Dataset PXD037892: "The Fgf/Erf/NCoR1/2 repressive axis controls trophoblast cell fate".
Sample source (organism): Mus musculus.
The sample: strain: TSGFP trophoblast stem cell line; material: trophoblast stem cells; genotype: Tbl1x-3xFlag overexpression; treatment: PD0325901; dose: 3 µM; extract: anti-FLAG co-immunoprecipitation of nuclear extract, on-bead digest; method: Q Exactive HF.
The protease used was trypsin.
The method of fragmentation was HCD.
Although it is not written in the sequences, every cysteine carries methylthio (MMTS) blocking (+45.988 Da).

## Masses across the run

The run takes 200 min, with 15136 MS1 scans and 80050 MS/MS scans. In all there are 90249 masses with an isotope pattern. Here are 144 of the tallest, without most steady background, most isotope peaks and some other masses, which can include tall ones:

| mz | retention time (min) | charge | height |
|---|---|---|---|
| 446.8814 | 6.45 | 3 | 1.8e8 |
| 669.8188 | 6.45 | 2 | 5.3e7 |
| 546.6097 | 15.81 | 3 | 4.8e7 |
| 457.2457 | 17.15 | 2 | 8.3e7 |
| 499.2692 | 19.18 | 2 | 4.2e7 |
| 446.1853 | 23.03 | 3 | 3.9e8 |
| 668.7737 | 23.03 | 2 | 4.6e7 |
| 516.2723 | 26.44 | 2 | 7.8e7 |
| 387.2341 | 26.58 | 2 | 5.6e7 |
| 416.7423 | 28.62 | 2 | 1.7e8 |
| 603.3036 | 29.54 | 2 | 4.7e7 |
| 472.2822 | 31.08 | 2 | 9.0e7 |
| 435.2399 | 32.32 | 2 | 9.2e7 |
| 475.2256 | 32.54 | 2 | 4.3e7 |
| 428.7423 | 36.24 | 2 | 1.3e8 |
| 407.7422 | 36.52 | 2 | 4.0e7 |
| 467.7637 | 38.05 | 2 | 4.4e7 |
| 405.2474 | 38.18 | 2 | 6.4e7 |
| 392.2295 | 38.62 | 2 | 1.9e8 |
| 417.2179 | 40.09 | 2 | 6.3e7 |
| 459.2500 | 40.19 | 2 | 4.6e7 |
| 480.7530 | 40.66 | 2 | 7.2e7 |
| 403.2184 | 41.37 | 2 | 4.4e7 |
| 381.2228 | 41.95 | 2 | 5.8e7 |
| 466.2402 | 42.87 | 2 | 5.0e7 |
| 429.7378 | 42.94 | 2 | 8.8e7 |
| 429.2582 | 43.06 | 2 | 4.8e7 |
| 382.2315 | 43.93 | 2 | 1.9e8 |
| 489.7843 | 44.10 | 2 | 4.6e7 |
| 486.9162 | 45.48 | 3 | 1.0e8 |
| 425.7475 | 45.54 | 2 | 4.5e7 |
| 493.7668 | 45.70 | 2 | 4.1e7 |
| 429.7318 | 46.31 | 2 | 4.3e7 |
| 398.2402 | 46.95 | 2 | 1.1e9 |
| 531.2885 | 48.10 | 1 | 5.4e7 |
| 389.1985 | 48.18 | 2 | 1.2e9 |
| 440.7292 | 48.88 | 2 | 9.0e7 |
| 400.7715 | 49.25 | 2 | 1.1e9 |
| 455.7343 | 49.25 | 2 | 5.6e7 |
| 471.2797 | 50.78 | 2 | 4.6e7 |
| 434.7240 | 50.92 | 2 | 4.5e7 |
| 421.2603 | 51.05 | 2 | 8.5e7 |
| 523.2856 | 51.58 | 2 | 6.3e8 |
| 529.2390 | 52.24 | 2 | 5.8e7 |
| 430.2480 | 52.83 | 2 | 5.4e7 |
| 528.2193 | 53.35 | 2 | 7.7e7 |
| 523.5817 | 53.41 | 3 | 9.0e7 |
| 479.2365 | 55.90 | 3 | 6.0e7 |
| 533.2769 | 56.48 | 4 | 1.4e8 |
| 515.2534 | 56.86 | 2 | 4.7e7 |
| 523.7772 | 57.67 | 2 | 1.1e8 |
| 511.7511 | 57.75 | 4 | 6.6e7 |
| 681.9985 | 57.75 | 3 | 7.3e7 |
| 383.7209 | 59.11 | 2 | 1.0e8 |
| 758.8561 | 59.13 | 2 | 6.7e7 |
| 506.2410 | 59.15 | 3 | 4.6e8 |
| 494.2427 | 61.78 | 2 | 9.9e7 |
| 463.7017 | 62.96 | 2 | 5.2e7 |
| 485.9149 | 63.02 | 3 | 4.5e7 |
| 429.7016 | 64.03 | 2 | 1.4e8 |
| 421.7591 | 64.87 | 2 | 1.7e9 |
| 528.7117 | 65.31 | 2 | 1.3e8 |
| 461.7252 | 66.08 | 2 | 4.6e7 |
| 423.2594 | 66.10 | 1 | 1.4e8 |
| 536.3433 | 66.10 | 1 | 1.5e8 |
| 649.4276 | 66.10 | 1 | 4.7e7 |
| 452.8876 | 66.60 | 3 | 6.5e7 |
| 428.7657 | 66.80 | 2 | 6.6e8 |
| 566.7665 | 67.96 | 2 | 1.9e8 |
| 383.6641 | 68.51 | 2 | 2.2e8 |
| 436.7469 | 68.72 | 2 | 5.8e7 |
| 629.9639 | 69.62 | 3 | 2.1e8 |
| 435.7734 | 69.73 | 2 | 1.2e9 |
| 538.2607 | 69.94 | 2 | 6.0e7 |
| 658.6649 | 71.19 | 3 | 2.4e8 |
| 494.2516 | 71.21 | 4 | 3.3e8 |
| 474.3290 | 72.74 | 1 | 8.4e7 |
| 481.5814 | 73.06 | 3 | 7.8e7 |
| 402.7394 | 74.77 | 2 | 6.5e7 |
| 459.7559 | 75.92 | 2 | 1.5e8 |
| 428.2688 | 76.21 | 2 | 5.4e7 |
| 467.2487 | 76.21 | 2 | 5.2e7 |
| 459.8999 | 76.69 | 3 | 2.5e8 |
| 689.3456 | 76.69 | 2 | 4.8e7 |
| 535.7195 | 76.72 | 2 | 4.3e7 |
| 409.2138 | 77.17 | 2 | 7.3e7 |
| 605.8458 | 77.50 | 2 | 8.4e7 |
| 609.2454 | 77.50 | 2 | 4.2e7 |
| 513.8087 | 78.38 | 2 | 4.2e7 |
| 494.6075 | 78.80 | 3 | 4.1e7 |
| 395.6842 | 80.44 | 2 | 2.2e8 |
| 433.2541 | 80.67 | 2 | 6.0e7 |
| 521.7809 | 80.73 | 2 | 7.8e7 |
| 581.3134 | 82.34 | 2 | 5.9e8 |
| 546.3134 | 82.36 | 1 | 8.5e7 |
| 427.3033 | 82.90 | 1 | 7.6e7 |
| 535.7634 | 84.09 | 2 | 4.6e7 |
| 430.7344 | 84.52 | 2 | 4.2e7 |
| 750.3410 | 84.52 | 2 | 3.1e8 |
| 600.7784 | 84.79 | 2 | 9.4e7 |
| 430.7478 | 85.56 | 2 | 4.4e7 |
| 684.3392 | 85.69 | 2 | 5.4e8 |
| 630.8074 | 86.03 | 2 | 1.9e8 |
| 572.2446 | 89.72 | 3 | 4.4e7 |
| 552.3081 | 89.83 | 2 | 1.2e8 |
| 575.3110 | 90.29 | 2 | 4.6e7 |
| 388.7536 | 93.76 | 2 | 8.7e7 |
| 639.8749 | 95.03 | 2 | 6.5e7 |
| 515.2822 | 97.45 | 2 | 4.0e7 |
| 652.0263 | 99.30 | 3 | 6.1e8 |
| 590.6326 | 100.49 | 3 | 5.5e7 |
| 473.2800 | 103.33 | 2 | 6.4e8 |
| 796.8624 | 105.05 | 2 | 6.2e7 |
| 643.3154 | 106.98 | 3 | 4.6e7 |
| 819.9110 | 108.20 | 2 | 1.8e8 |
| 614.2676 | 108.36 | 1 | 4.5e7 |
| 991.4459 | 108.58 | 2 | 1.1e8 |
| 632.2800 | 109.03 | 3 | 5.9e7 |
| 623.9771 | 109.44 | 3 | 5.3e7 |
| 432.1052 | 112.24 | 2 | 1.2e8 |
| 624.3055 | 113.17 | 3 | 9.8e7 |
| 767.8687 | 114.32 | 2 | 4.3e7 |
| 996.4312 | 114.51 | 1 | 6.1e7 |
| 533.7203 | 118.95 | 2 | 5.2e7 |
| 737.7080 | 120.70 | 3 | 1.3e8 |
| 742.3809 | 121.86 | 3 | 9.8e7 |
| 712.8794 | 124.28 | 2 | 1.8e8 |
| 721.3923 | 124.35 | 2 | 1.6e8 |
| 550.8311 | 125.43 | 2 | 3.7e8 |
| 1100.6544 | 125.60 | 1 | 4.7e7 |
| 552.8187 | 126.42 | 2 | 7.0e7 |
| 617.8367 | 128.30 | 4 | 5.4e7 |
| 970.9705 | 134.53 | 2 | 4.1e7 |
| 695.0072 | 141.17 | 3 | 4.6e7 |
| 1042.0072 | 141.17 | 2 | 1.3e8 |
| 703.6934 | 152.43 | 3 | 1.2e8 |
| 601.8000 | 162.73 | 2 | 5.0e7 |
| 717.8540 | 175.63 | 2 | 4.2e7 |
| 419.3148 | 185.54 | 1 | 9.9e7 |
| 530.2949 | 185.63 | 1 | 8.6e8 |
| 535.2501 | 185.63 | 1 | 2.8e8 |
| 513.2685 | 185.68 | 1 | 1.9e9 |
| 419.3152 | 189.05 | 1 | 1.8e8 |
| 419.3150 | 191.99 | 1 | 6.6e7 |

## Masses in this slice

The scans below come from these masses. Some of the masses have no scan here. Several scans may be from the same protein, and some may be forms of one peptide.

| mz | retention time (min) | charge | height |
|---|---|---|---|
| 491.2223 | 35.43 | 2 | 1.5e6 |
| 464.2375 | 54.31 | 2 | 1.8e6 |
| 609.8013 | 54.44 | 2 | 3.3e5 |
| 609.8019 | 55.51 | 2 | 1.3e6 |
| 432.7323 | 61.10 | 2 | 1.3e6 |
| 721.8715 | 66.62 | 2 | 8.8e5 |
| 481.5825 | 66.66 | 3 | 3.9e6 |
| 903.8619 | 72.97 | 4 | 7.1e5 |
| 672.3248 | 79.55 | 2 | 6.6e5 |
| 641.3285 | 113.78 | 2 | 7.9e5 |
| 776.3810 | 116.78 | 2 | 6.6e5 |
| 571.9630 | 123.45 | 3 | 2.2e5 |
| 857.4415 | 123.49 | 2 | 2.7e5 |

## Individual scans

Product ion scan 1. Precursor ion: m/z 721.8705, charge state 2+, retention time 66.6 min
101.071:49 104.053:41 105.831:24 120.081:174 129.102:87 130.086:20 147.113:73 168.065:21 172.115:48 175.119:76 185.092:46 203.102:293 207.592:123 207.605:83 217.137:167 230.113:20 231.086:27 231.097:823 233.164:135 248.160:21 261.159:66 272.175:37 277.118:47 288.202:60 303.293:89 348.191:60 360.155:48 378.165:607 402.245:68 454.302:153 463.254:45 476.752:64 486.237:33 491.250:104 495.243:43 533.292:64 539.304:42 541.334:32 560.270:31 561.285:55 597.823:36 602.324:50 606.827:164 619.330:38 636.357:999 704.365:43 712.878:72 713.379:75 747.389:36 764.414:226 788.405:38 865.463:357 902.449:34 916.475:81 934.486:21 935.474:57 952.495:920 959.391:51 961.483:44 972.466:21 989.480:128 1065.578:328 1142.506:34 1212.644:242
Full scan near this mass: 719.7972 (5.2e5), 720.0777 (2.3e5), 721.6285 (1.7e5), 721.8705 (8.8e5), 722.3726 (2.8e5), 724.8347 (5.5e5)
Ranking: {"TEFLSTQPHNLR": "very strong, 99%"}
Protein: Origin recognition complex subunit 2 (Orc2, Q60862)
Peak identities:
  101.071 immonium Q
  120.081 immonium F
  175.119 y1
  203.102 a2
  230.113 int TQ
  231.097 b2
  233.164 int FL-CO
  261.159 int FL
  277.118 int EF
  288.202 y2
  348.191 int FLS
  360.155 b3-H2O
  378.165 b3
  402.245 y3
  463.254 a4
  476.752 y8^2
  491.250 b4
  533.292 y9^2
  539.304 y4
  560.270 b5-H2O
  597.823 y10-H2O^2
  606.827 y10^2
  619.330 y5-NH3
  636.357 y5
  747.389 y6-NH3
  764.414 y6
  865.463 y7
  934.486 y8-H2O
  935.474 y8-NH3
  952.495 y8
  1065.578 y9
  1212.644 y10

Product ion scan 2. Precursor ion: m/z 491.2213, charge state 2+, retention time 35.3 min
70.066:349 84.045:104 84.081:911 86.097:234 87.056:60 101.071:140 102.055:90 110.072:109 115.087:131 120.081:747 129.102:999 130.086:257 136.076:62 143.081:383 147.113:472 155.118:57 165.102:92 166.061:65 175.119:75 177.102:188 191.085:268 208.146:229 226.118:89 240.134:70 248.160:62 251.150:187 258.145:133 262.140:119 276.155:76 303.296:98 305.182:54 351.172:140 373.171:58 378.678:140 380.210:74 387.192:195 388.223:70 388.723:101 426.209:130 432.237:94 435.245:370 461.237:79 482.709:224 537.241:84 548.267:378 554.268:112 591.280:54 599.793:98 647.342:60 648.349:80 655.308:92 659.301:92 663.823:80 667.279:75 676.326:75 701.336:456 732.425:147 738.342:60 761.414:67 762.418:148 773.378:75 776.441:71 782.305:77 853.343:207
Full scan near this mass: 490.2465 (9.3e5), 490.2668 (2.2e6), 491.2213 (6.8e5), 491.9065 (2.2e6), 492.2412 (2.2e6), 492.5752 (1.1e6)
Ranking: {"KADCELEK": "very strong, 99%"}
Protein: Origin recognition complex subunit 2 (Orc2, Q60862)
Peak identities:
  84.045 immonium E-H2O
  84.081 immonium K-NH3
  86.097 immonium L/I
  102.055 immonium E
  129.102 y1-H2O
  130.086 y1-NH3
  147.113 y1
  258.145 y2-H2O
  276.155 y2
  482.709 p-NH3^2
  667.279 y5
  782.305 y6
  853.343 y7

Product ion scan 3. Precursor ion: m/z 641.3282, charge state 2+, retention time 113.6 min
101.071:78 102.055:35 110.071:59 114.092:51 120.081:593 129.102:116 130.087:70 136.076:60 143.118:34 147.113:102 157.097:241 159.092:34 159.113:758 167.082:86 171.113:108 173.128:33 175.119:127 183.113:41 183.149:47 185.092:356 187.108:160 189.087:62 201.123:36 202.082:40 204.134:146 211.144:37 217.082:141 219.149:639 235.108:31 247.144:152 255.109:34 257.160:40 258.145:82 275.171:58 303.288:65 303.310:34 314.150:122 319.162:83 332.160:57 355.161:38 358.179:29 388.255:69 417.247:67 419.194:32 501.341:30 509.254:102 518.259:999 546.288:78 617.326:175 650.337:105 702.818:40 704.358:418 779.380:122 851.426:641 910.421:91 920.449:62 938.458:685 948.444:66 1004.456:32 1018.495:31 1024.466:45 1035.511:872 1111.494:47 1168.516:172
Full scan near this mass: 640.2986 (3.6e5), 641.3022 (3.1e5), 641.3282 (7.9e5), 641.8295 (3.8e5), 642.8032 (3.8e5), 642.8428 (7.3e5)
Ranking: {"FVPSFSAEIER": "very strong, 99%"}
Protein: Origin recognition complex subunit 2 (Orc2, Q60862)
Peak identities:
  102.055 immonium E
  120.081 immonium F
  157.097 int PS-CO
  167.082 int PS-H2O
  175.119 y1
  185.092 int PS
  219.149 a2
  235.108 int SF
  247.144 b2
  314.150 int PSF-H2O
  332.160 int PSF
  417.247 y3
  419.194 int PSFS
  509.254 y9-H2O^2
  518.259 y9^2
  546.288 y4
  617.326 y5
  704.358 y6
  851.426 y7
  920.449 y8-H2O
  938.458 y8
  1035.511 y9

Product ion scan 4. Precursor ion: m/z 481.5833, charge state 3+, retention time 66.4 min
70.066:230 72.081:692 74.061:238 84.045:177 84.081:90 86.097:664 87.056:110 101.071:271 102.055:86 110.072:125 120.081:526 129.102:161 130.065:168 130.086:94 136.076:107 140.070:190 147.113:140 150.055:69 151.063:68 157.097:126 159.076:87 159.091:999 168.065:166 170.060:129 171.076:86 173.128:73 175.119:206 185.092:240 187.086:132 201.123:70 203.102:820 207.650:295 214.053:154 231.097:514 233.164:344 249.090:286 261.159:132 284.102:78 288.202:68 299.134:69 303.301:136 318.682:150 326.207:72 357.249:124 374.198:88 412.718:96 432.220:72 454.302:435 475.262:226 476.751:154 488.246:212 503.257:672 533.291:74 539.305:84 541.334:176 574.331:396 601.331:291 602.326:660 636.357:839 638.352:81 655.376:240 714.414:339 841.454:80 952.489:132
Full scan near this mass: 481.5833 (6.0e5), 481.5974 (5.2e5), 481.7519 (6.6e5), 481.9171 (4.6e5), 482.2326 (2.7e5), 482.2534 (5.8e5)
Same neutral mass as scan 1, in a different charge state and at about the same time. Recurring here: scan 1's b2, y1, y2, y4, y5, y8, y8^2 and y9^2.
Ranking: {"TEFLSTQPHNLR": "very strong, 99%"}
Protein: Origin recognition complex subunit 2 (Orc2, Q60862)
Peak identities:
  70.066 immonium P
  74.061 a1
  84.045 immonium E-H2O
  86.097 immonium L/I
  87.056 immonium N
  101.071 immonium Q
  102.055 immonium E
  110.072 immonium H
  120.081 immonium F
  175.119 y1
  203.102 a2
  231.097 b2
  288.202 y2
  318.682 y5^2
  374.198 y6-NH3^2
  476.751 y8^2
  533.291 y9^2
  539.305 y4
  636.357 y5
  952.489 y8
Probably mixed in: RTSSAVWNSPPLK (3+), giving y1 147.113, y3 357.249, b4 432.220, y4 454.302, b5 503.257, y5 541.334, b6 602.326, y6 655.376, y7 841.454

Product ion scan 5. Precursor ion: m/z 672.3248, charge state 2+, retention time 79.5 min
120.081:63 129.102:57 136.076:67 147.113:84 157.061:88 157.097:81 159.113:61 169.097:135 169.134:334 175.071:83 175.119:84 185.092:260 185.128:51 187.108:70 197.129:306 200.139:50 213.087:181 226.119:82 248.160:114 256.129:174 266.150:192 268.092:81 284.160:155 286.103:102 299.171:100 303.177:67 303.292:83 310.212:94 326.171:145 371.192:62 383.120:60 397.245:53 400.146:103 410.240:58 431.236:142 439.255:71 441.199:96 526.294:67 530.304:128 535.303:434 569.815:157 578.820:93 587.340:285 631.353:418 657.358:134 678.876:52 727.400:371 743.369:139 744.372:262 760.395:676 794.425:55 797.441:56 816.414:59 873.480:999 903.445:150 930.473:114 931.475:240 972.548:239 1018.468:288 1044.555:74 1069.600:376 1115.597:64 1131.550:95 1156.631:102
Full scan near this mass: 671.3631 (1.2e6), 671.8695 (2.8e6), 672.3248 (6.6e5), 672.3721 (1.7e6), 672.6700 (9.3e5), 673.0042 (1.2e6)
Ranking: {"DPLDSNDPEITK": "strong, 90%"}
Protein: Origin recognition complex subunit 2 (Orc2, Q60862)
Peak identities:
  129.102 y1-H2O
  147.113 y1
  185.092 a2
  213.087 b2
  248.160 y2
  326.171 b3
  441.199 b4
  587.340 y5
  816.414 y7
  903.445 y8
  1018.468 y9
  1131.550 y10
Probably mixed in: VSSPVLETVQQR (2+), giving y1 175.119, b2 187.108, y2 303.177, b4 371.192, y3 431.236, y4 530.304, y5 631.353, y6 760.395, y7 873.480, y8 972.548, y9 1069.600, y10 1156.631

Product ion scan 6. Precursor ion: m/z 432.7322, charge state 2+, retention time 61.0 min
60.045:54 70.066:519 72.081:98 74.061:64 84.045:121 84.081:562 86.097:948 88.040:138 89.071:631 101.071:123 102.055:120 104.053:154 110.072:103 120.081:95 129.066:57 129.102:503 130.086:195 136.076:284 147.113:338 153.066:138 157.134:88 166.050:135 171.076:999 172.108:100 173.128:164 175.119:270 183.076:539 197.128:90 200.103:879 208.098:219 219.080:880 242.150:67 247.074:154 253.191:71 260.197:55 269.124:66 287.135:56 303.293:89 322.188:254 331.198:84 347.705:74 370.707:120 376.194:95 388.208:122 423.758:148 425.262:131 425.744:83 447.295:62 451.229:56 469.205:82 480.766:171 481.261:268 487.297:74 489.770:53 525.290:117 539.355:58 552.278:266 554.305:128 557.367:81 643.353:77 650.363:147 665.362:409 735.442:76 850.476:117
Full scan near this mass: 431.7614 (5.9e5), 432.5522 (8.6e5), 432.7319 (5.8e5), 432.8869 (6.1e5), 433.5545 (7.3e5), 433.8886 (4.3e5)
Ranking: {"AQLTEFR": "very strong, 98%"}
Protein: Origin recognition complex subunit 2 (Orc2, Q60862)
Peak identities:
  74.061 immonium T
  84.045 immonium E-H2O
  86.097 immonium L/I
  101.071 immonium Q
  102.055 immonium E
  120.081 immonium F
  172.108 a2
  175.119 y1
  183.076 b2-NH3
  200.103 b2
  322.188 y2
  388.208 y6-H2O^2
  451.229 y3
  552.278 y4
  665.362 y5
Probably mixed in: DMAQSIYRPSK (3+), giving y1 147.113, b2 247.074, y3 331.198, y4 487.297, y5 650.363, y7 850.476

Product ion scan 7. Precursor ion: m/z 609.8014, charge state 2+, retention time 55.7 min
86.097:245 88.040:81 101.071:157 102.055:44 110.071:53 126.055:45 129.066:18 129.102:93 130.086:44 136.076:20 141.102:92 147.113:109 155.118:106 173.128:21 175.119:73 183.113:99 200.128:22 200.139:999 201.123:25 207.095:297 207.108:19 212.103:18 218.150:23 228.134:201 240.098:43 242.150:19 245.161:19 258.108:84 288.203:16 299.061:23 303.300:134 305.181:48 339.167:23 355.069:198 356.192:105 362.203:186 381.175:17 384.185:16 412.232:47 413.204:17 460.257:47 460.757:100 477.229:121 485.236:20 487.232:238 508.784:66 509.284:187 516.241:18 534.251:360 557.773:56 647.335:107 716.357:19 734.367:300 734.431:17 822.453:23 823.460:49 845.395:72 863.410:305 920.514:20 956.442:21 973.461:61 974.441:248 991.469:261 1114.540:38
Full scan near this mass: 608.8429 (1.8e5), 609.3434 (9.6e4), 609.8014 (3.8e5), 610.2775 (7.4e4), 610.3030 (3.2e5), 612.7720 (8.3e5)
Ranking: {"NIQESLGN(deam)GSAK": "very strong, 99%"}
Protein: Origin recognition complex subunit 2 (Orc2, Q60862)
Peak identities:
  86.097 immonium L/I
  101.071 immonium Q
  102.055 immonium E
  129.102 y1-H2O
  130.086 y1-NH3
  147.113 y1
  200.139 a2
  201.123 y2-NH3
  218.150 y2
  228.134 b2
  240.098 int QE-H2O
  242.150 int IQ
  258.108 int QE
  305.181 y3
  339.167 b3-NH3
  356.192 b3
  362.203 y4
  477.229 y5
  485.236 b4
  487.232 y10-H2O^2
  516.241 y6-H2O
  534.251 y6
  647.335 y7
  716.357 y8-H2O
  734.367 y8
  845.395 y9-H2O
  863.410 y9
  973.461 y10-H2O
  974.441 y10-NH3
  991.469 y10

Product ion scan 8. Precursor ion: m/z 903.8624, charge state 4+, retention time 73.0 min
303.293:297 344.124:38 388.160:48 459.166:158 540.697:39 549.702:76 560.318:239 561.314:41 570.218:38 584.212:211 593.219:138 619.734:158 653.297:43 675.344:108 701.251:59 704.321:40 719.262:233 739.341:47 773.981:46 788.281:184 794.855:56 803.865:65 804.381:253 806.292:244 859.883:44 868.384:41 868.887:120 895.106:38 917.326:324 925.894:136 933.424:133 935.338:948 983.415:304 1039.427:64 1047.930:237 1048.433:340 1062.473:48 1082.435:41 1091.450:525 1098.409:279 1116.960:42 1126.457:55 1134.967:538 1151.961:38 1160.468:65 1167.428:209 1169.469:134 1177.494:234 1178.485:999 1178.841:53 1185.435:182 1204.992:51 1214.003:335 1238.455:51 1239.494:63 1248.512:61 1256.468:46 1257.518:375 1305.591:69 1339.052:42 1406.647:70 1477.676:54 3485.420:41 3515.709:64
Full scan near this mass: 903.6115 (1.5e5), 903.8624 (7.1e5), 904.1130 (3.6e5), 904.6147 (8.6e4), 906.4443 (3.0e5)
Ranking: {"SHYDSESEYSASSSEDDEEATKDEEEDTNVAR via the M+1 peak": "very strong, 99%"}
Protein: Origin recognition complex subunit 2 (Orc2, Q60862)
Peak identities:
  388.160 b3
  459.166 b8-H2O^2
  540.697 b9-H2O^2
  549.702 b9^2
  560.318 y5
  584.212 b10-H2O^2
  593.219 b10^2
  619.734 b11-H2O^2
  653.297 y11^2
  675.344 y6
  701.251 b6-H2O
  719.262 b6
  739.341 y13^2
  788.281 b7-H2O
  794.855 y14-H2O^2
  803.865 y14^2
  804.381 y7
  806.292 b7
  859.883 y15-NH3^2
  868.384 y15^2
  868.887 y15^2 iso1
  917.326 b8-H2O
  925.894 y16^2
  933.424 y8
  935.338 b8
  983.415 y17^2
  1039.427 y18-NH3^2
  1047.930 y18^2
  1048.433 y18^2 iso1
  1062.473 y9
  1082.435 y19-H2O^2
  1091.450 y19^2
  1098.409 b9
  1126.457 y20-NH3^2
  1134.967 y20^2
  1160.468 y10-NH3
  1167.428 b10-H2O
  1169.469 y21-H2O^2
  1177.494 y10
  1178.485 y21^2
  1185.435 b10
  1204.992 y22-H2O^2
  1214.003 y22^2
  1238.455 b11-H2O
  1248.512 y23-H2O^2
  1256.468 b11
  1257.518 y23^2
  1305.591 y11
  1339.052 y24^2
  1406.647 y12
  1477.676 y13

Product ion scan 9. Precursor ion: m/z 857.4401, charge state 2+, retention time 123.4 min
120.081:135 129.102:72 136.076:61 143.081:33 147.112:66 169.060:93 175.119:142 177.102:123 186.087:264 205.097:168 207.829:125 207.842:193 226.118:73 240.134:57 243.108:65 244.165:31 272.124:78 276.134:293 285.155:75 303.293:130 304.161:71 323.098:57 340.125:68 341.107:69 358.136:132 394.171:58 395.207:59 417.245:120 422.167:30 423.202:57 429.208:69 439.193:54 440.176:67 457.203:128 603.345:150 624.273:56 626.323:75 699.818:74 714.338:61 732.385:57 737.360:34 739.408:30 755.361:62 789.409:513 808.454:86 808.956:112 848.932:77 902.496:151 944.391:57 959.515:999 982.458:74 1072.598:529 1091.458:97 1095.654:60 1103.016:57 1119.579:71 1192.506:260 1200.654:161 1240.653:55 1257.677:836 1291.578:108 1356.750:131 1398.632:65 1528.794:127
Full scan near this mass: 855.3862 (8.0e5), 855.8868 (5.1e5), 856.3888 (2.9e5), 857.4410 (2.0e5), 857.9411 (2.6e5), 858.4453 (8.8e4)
Ranking: {"GQGDVGQLGLGESVLER": "very strong, 99%"}
Protein: Regulator of chromosome condensation (Rcc1, Q8VE37)
Peak identities:
  169.060 b2-NH3
  175.119 y1
  186.087 b2
  243.108 b3
  272.124 int GDV
  285.155 int VGQ
  304.161 y2
  340.125 b4-H2O
  341.107 b4-NH3
  358.136 b4
  417.245 y3
  429.208 a5
  439.193 b5-H2O
  440.176 b5-NH3
  457.203 b5
  603.345 y5
  624.273 b7-H2O
  732.385 y6
  737.360 b8-H2O
  755.361 b8
  789.409 y7
  848.932 p-NH3^2
  902.496 y8
  959.515 y9
  1072.598 y10
  1200.654 y11
  1240.653 y12-NH3
  1257.677 y12
  1356.750 y13
  1528.794 y15

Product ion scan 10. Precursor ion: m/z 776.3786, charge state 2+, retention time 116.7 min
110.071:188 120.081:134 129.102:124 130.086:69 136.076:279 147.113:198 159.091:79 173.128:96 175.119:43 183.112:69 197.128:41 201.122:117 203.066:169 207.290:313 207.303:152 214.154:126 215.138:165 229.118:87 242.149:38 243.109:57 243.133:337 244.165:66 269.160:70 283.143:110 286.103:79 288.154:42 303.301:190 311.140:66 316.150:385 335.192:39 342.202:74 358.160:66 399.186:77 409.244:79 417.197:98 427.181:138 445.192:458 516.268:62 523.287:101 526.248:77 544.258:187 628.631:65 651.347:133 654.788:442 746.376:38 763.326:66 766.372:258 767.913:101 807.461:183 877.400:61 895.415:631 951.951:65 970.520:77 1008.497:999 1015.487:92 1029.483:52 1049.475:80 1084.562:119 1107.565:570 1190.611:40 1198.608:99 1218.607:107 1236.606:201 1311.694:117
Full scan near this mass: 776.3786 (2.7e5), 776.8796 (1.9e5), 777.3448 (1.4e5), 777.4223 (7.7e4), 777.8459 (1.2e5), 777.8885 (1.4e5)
Ranking: {"SDLEVLEDQNYVK": "very strong, 99%"}
Protein: Origin recognition complex subunit 2 (Orc2, Q60862)
Peak identities:
  129.102 y1-H2O
  130.086 y1-NH3
  136.076 immonium Y
  147.113 y1
  201.122 int DL-CO
  203.066 b2
  215.138 int LE-CO
  229.118 int DL
  243.109 int QN
  243.133 int LE
  288.154 a3
  316.150 b3
  342.202 int LEV
  358.160 int DLE
  409.244 y3
  417.197 a4
  427.181 b4-H2O
  445.192 b4
  516.268 a5
  523.287 y4
  526.248 b5-H2O
  544.258 b5
  651.347 y5
  766.372 y6
  877.400 y7-H2O
  895.415 y7
  1008.497 y8
  1107.565 y9
  1218.607 y10-H2O
  1236.606 y10

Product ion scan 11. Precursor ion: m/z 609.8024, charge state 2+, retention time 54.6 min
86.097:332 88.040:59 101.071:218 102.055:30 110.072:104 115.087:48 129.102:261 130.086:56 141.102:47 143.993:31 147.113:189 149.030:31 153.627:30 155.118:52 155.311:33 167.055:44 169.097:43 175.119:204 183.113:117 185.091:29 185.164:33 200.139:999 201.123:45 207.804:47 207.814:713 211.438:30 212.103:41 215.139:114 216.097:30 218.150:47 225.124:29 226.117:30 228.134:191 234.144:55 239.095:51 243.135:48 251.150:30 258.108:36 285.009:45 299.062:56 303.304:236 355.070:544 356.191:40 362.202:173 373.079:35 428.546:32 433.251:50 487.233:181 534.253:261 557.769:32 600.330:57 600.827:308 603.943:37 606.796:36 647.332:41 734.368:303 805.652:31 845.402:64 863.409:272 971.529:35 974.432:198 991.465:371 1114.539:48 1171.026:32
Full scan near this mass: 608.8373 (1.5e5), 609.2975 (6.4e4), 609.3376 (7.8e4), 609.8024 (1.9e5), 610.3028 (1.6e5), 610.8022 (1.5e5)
The same precursor as scan 7. Shared peaks include that scan's y1, y2, y4, y6, y7, y8, y9 and y10.
Ranking: {"NIQESLGN(deam)GSAK": "very strong, 98%"}
Protein: Origin recognition complex subunit 2 (Orc2, Q60862)
Peak identities:
  86.097 immonium L/I
  101.071 immonium Q
  102.055 immonium E
  129.102 y1-H2O
  130.086 y1-NH3
  147.113 y1
  200.139 a2
  201.123 y2-NH3
  216.097 int GSA
  218.150 y2
  228.134 b2
  258.108 int QE
  356.191 b3
  362.202 y4
  487.233 y10-H2O^2
  534.253 y6
  647.332 y7
  734.368 y8
  845.402 y9-H2O
  863.409 y9
  974.432 y10-NH3
  991.465 y10

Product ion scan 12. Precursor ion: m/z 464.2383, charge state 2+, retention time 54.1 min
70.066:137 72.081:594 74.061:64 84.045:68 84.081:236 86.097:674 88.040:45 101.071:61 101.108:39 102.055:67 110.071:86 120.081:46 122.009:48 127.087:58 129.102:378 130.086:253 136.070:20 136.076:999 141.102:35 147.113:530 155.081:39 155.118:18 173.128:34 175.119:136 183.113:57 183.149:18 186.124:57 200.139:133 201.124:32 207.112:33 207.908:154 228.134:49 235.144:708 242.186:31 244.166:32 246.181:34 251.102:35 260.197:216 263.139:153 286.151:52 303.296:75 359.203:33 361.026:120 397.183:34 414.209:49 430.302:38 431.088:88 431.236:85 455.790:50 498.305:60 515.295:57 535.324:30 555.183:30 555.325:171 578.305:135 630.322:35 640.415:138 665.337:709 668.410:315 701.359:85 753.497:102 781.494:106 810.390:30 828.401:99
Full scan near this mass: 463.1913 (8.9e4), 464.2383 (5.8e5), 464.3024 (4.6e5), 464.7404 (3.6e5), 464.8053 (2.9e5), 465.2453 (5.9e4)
Ranking: {"VYSFQQR": "very strong, 99%"}
Protein: Origin recognition complex subunit 2 (Orc2, Q60862)
Peak identities:
  72.081 immonium V
  84.045 immonium Q-NH3
  101.071 immonium Q
  120.081 immonium F
  136.076 immonium Y
  175.119 y1
  235.144 a2
  251.102 int YS
  263.139 b2
  286.151 y2-NH3
  414.209 y3-NH3
  431.236 y3
  578.305 y4
  665.337 y5
  810.390 y6-H2O
  828.401 y6

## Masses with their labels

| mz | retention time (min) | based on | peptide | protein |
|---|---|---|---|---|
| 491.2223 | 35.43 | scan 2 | KADCELEK | Orc2 |
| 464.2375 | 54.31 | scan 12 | VYSFQQR | Orc2 |
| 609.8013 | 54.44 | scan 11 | NIQESLGN(deam)GSAK | Orc2 |
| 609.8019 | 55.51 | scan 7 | NIQESLGN(deam)GSAK | Orc2 |
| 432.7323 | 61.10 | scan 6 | AQLTEFR | Orc2 |
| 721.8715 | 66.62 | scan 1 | TEFLSTQPHNLR | Orc2 |
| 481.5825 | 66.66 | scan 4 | TEFLSTQPHNLR | Orc2 |
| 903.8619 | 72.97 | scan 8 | SHYDSESEYSASSSEDDEEATKDEEEDTNVAR via the M+1 peak | Orc2 |
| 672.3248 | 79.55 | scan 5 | DPLDSNDPEITK | Orc2 |
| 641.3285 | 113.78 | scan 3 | FVPSFSAEIER | Orc2 |
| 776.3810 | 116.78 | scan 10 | SDLEVLEDQNYVK | Orc2 |
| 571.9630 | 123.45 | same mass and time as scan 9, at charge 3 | GQGDVGQLGLGESVLER | Rcc1 |
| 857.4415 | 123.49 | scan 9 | GQGDVGQLGLGESVLER | Rcc1 |

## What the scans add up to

- Scans 1, 2, 3, 4, 5, 6, 7, 8, 10, 11 and 12: 9 peptides of Origin recognition complex subunit 2 (Orc2, Q60862). These scans cover residues 52-72, 77-88, 94-100, 121-132, 155-166, 174-205, 278-288 and 533-539 of its 576 residues.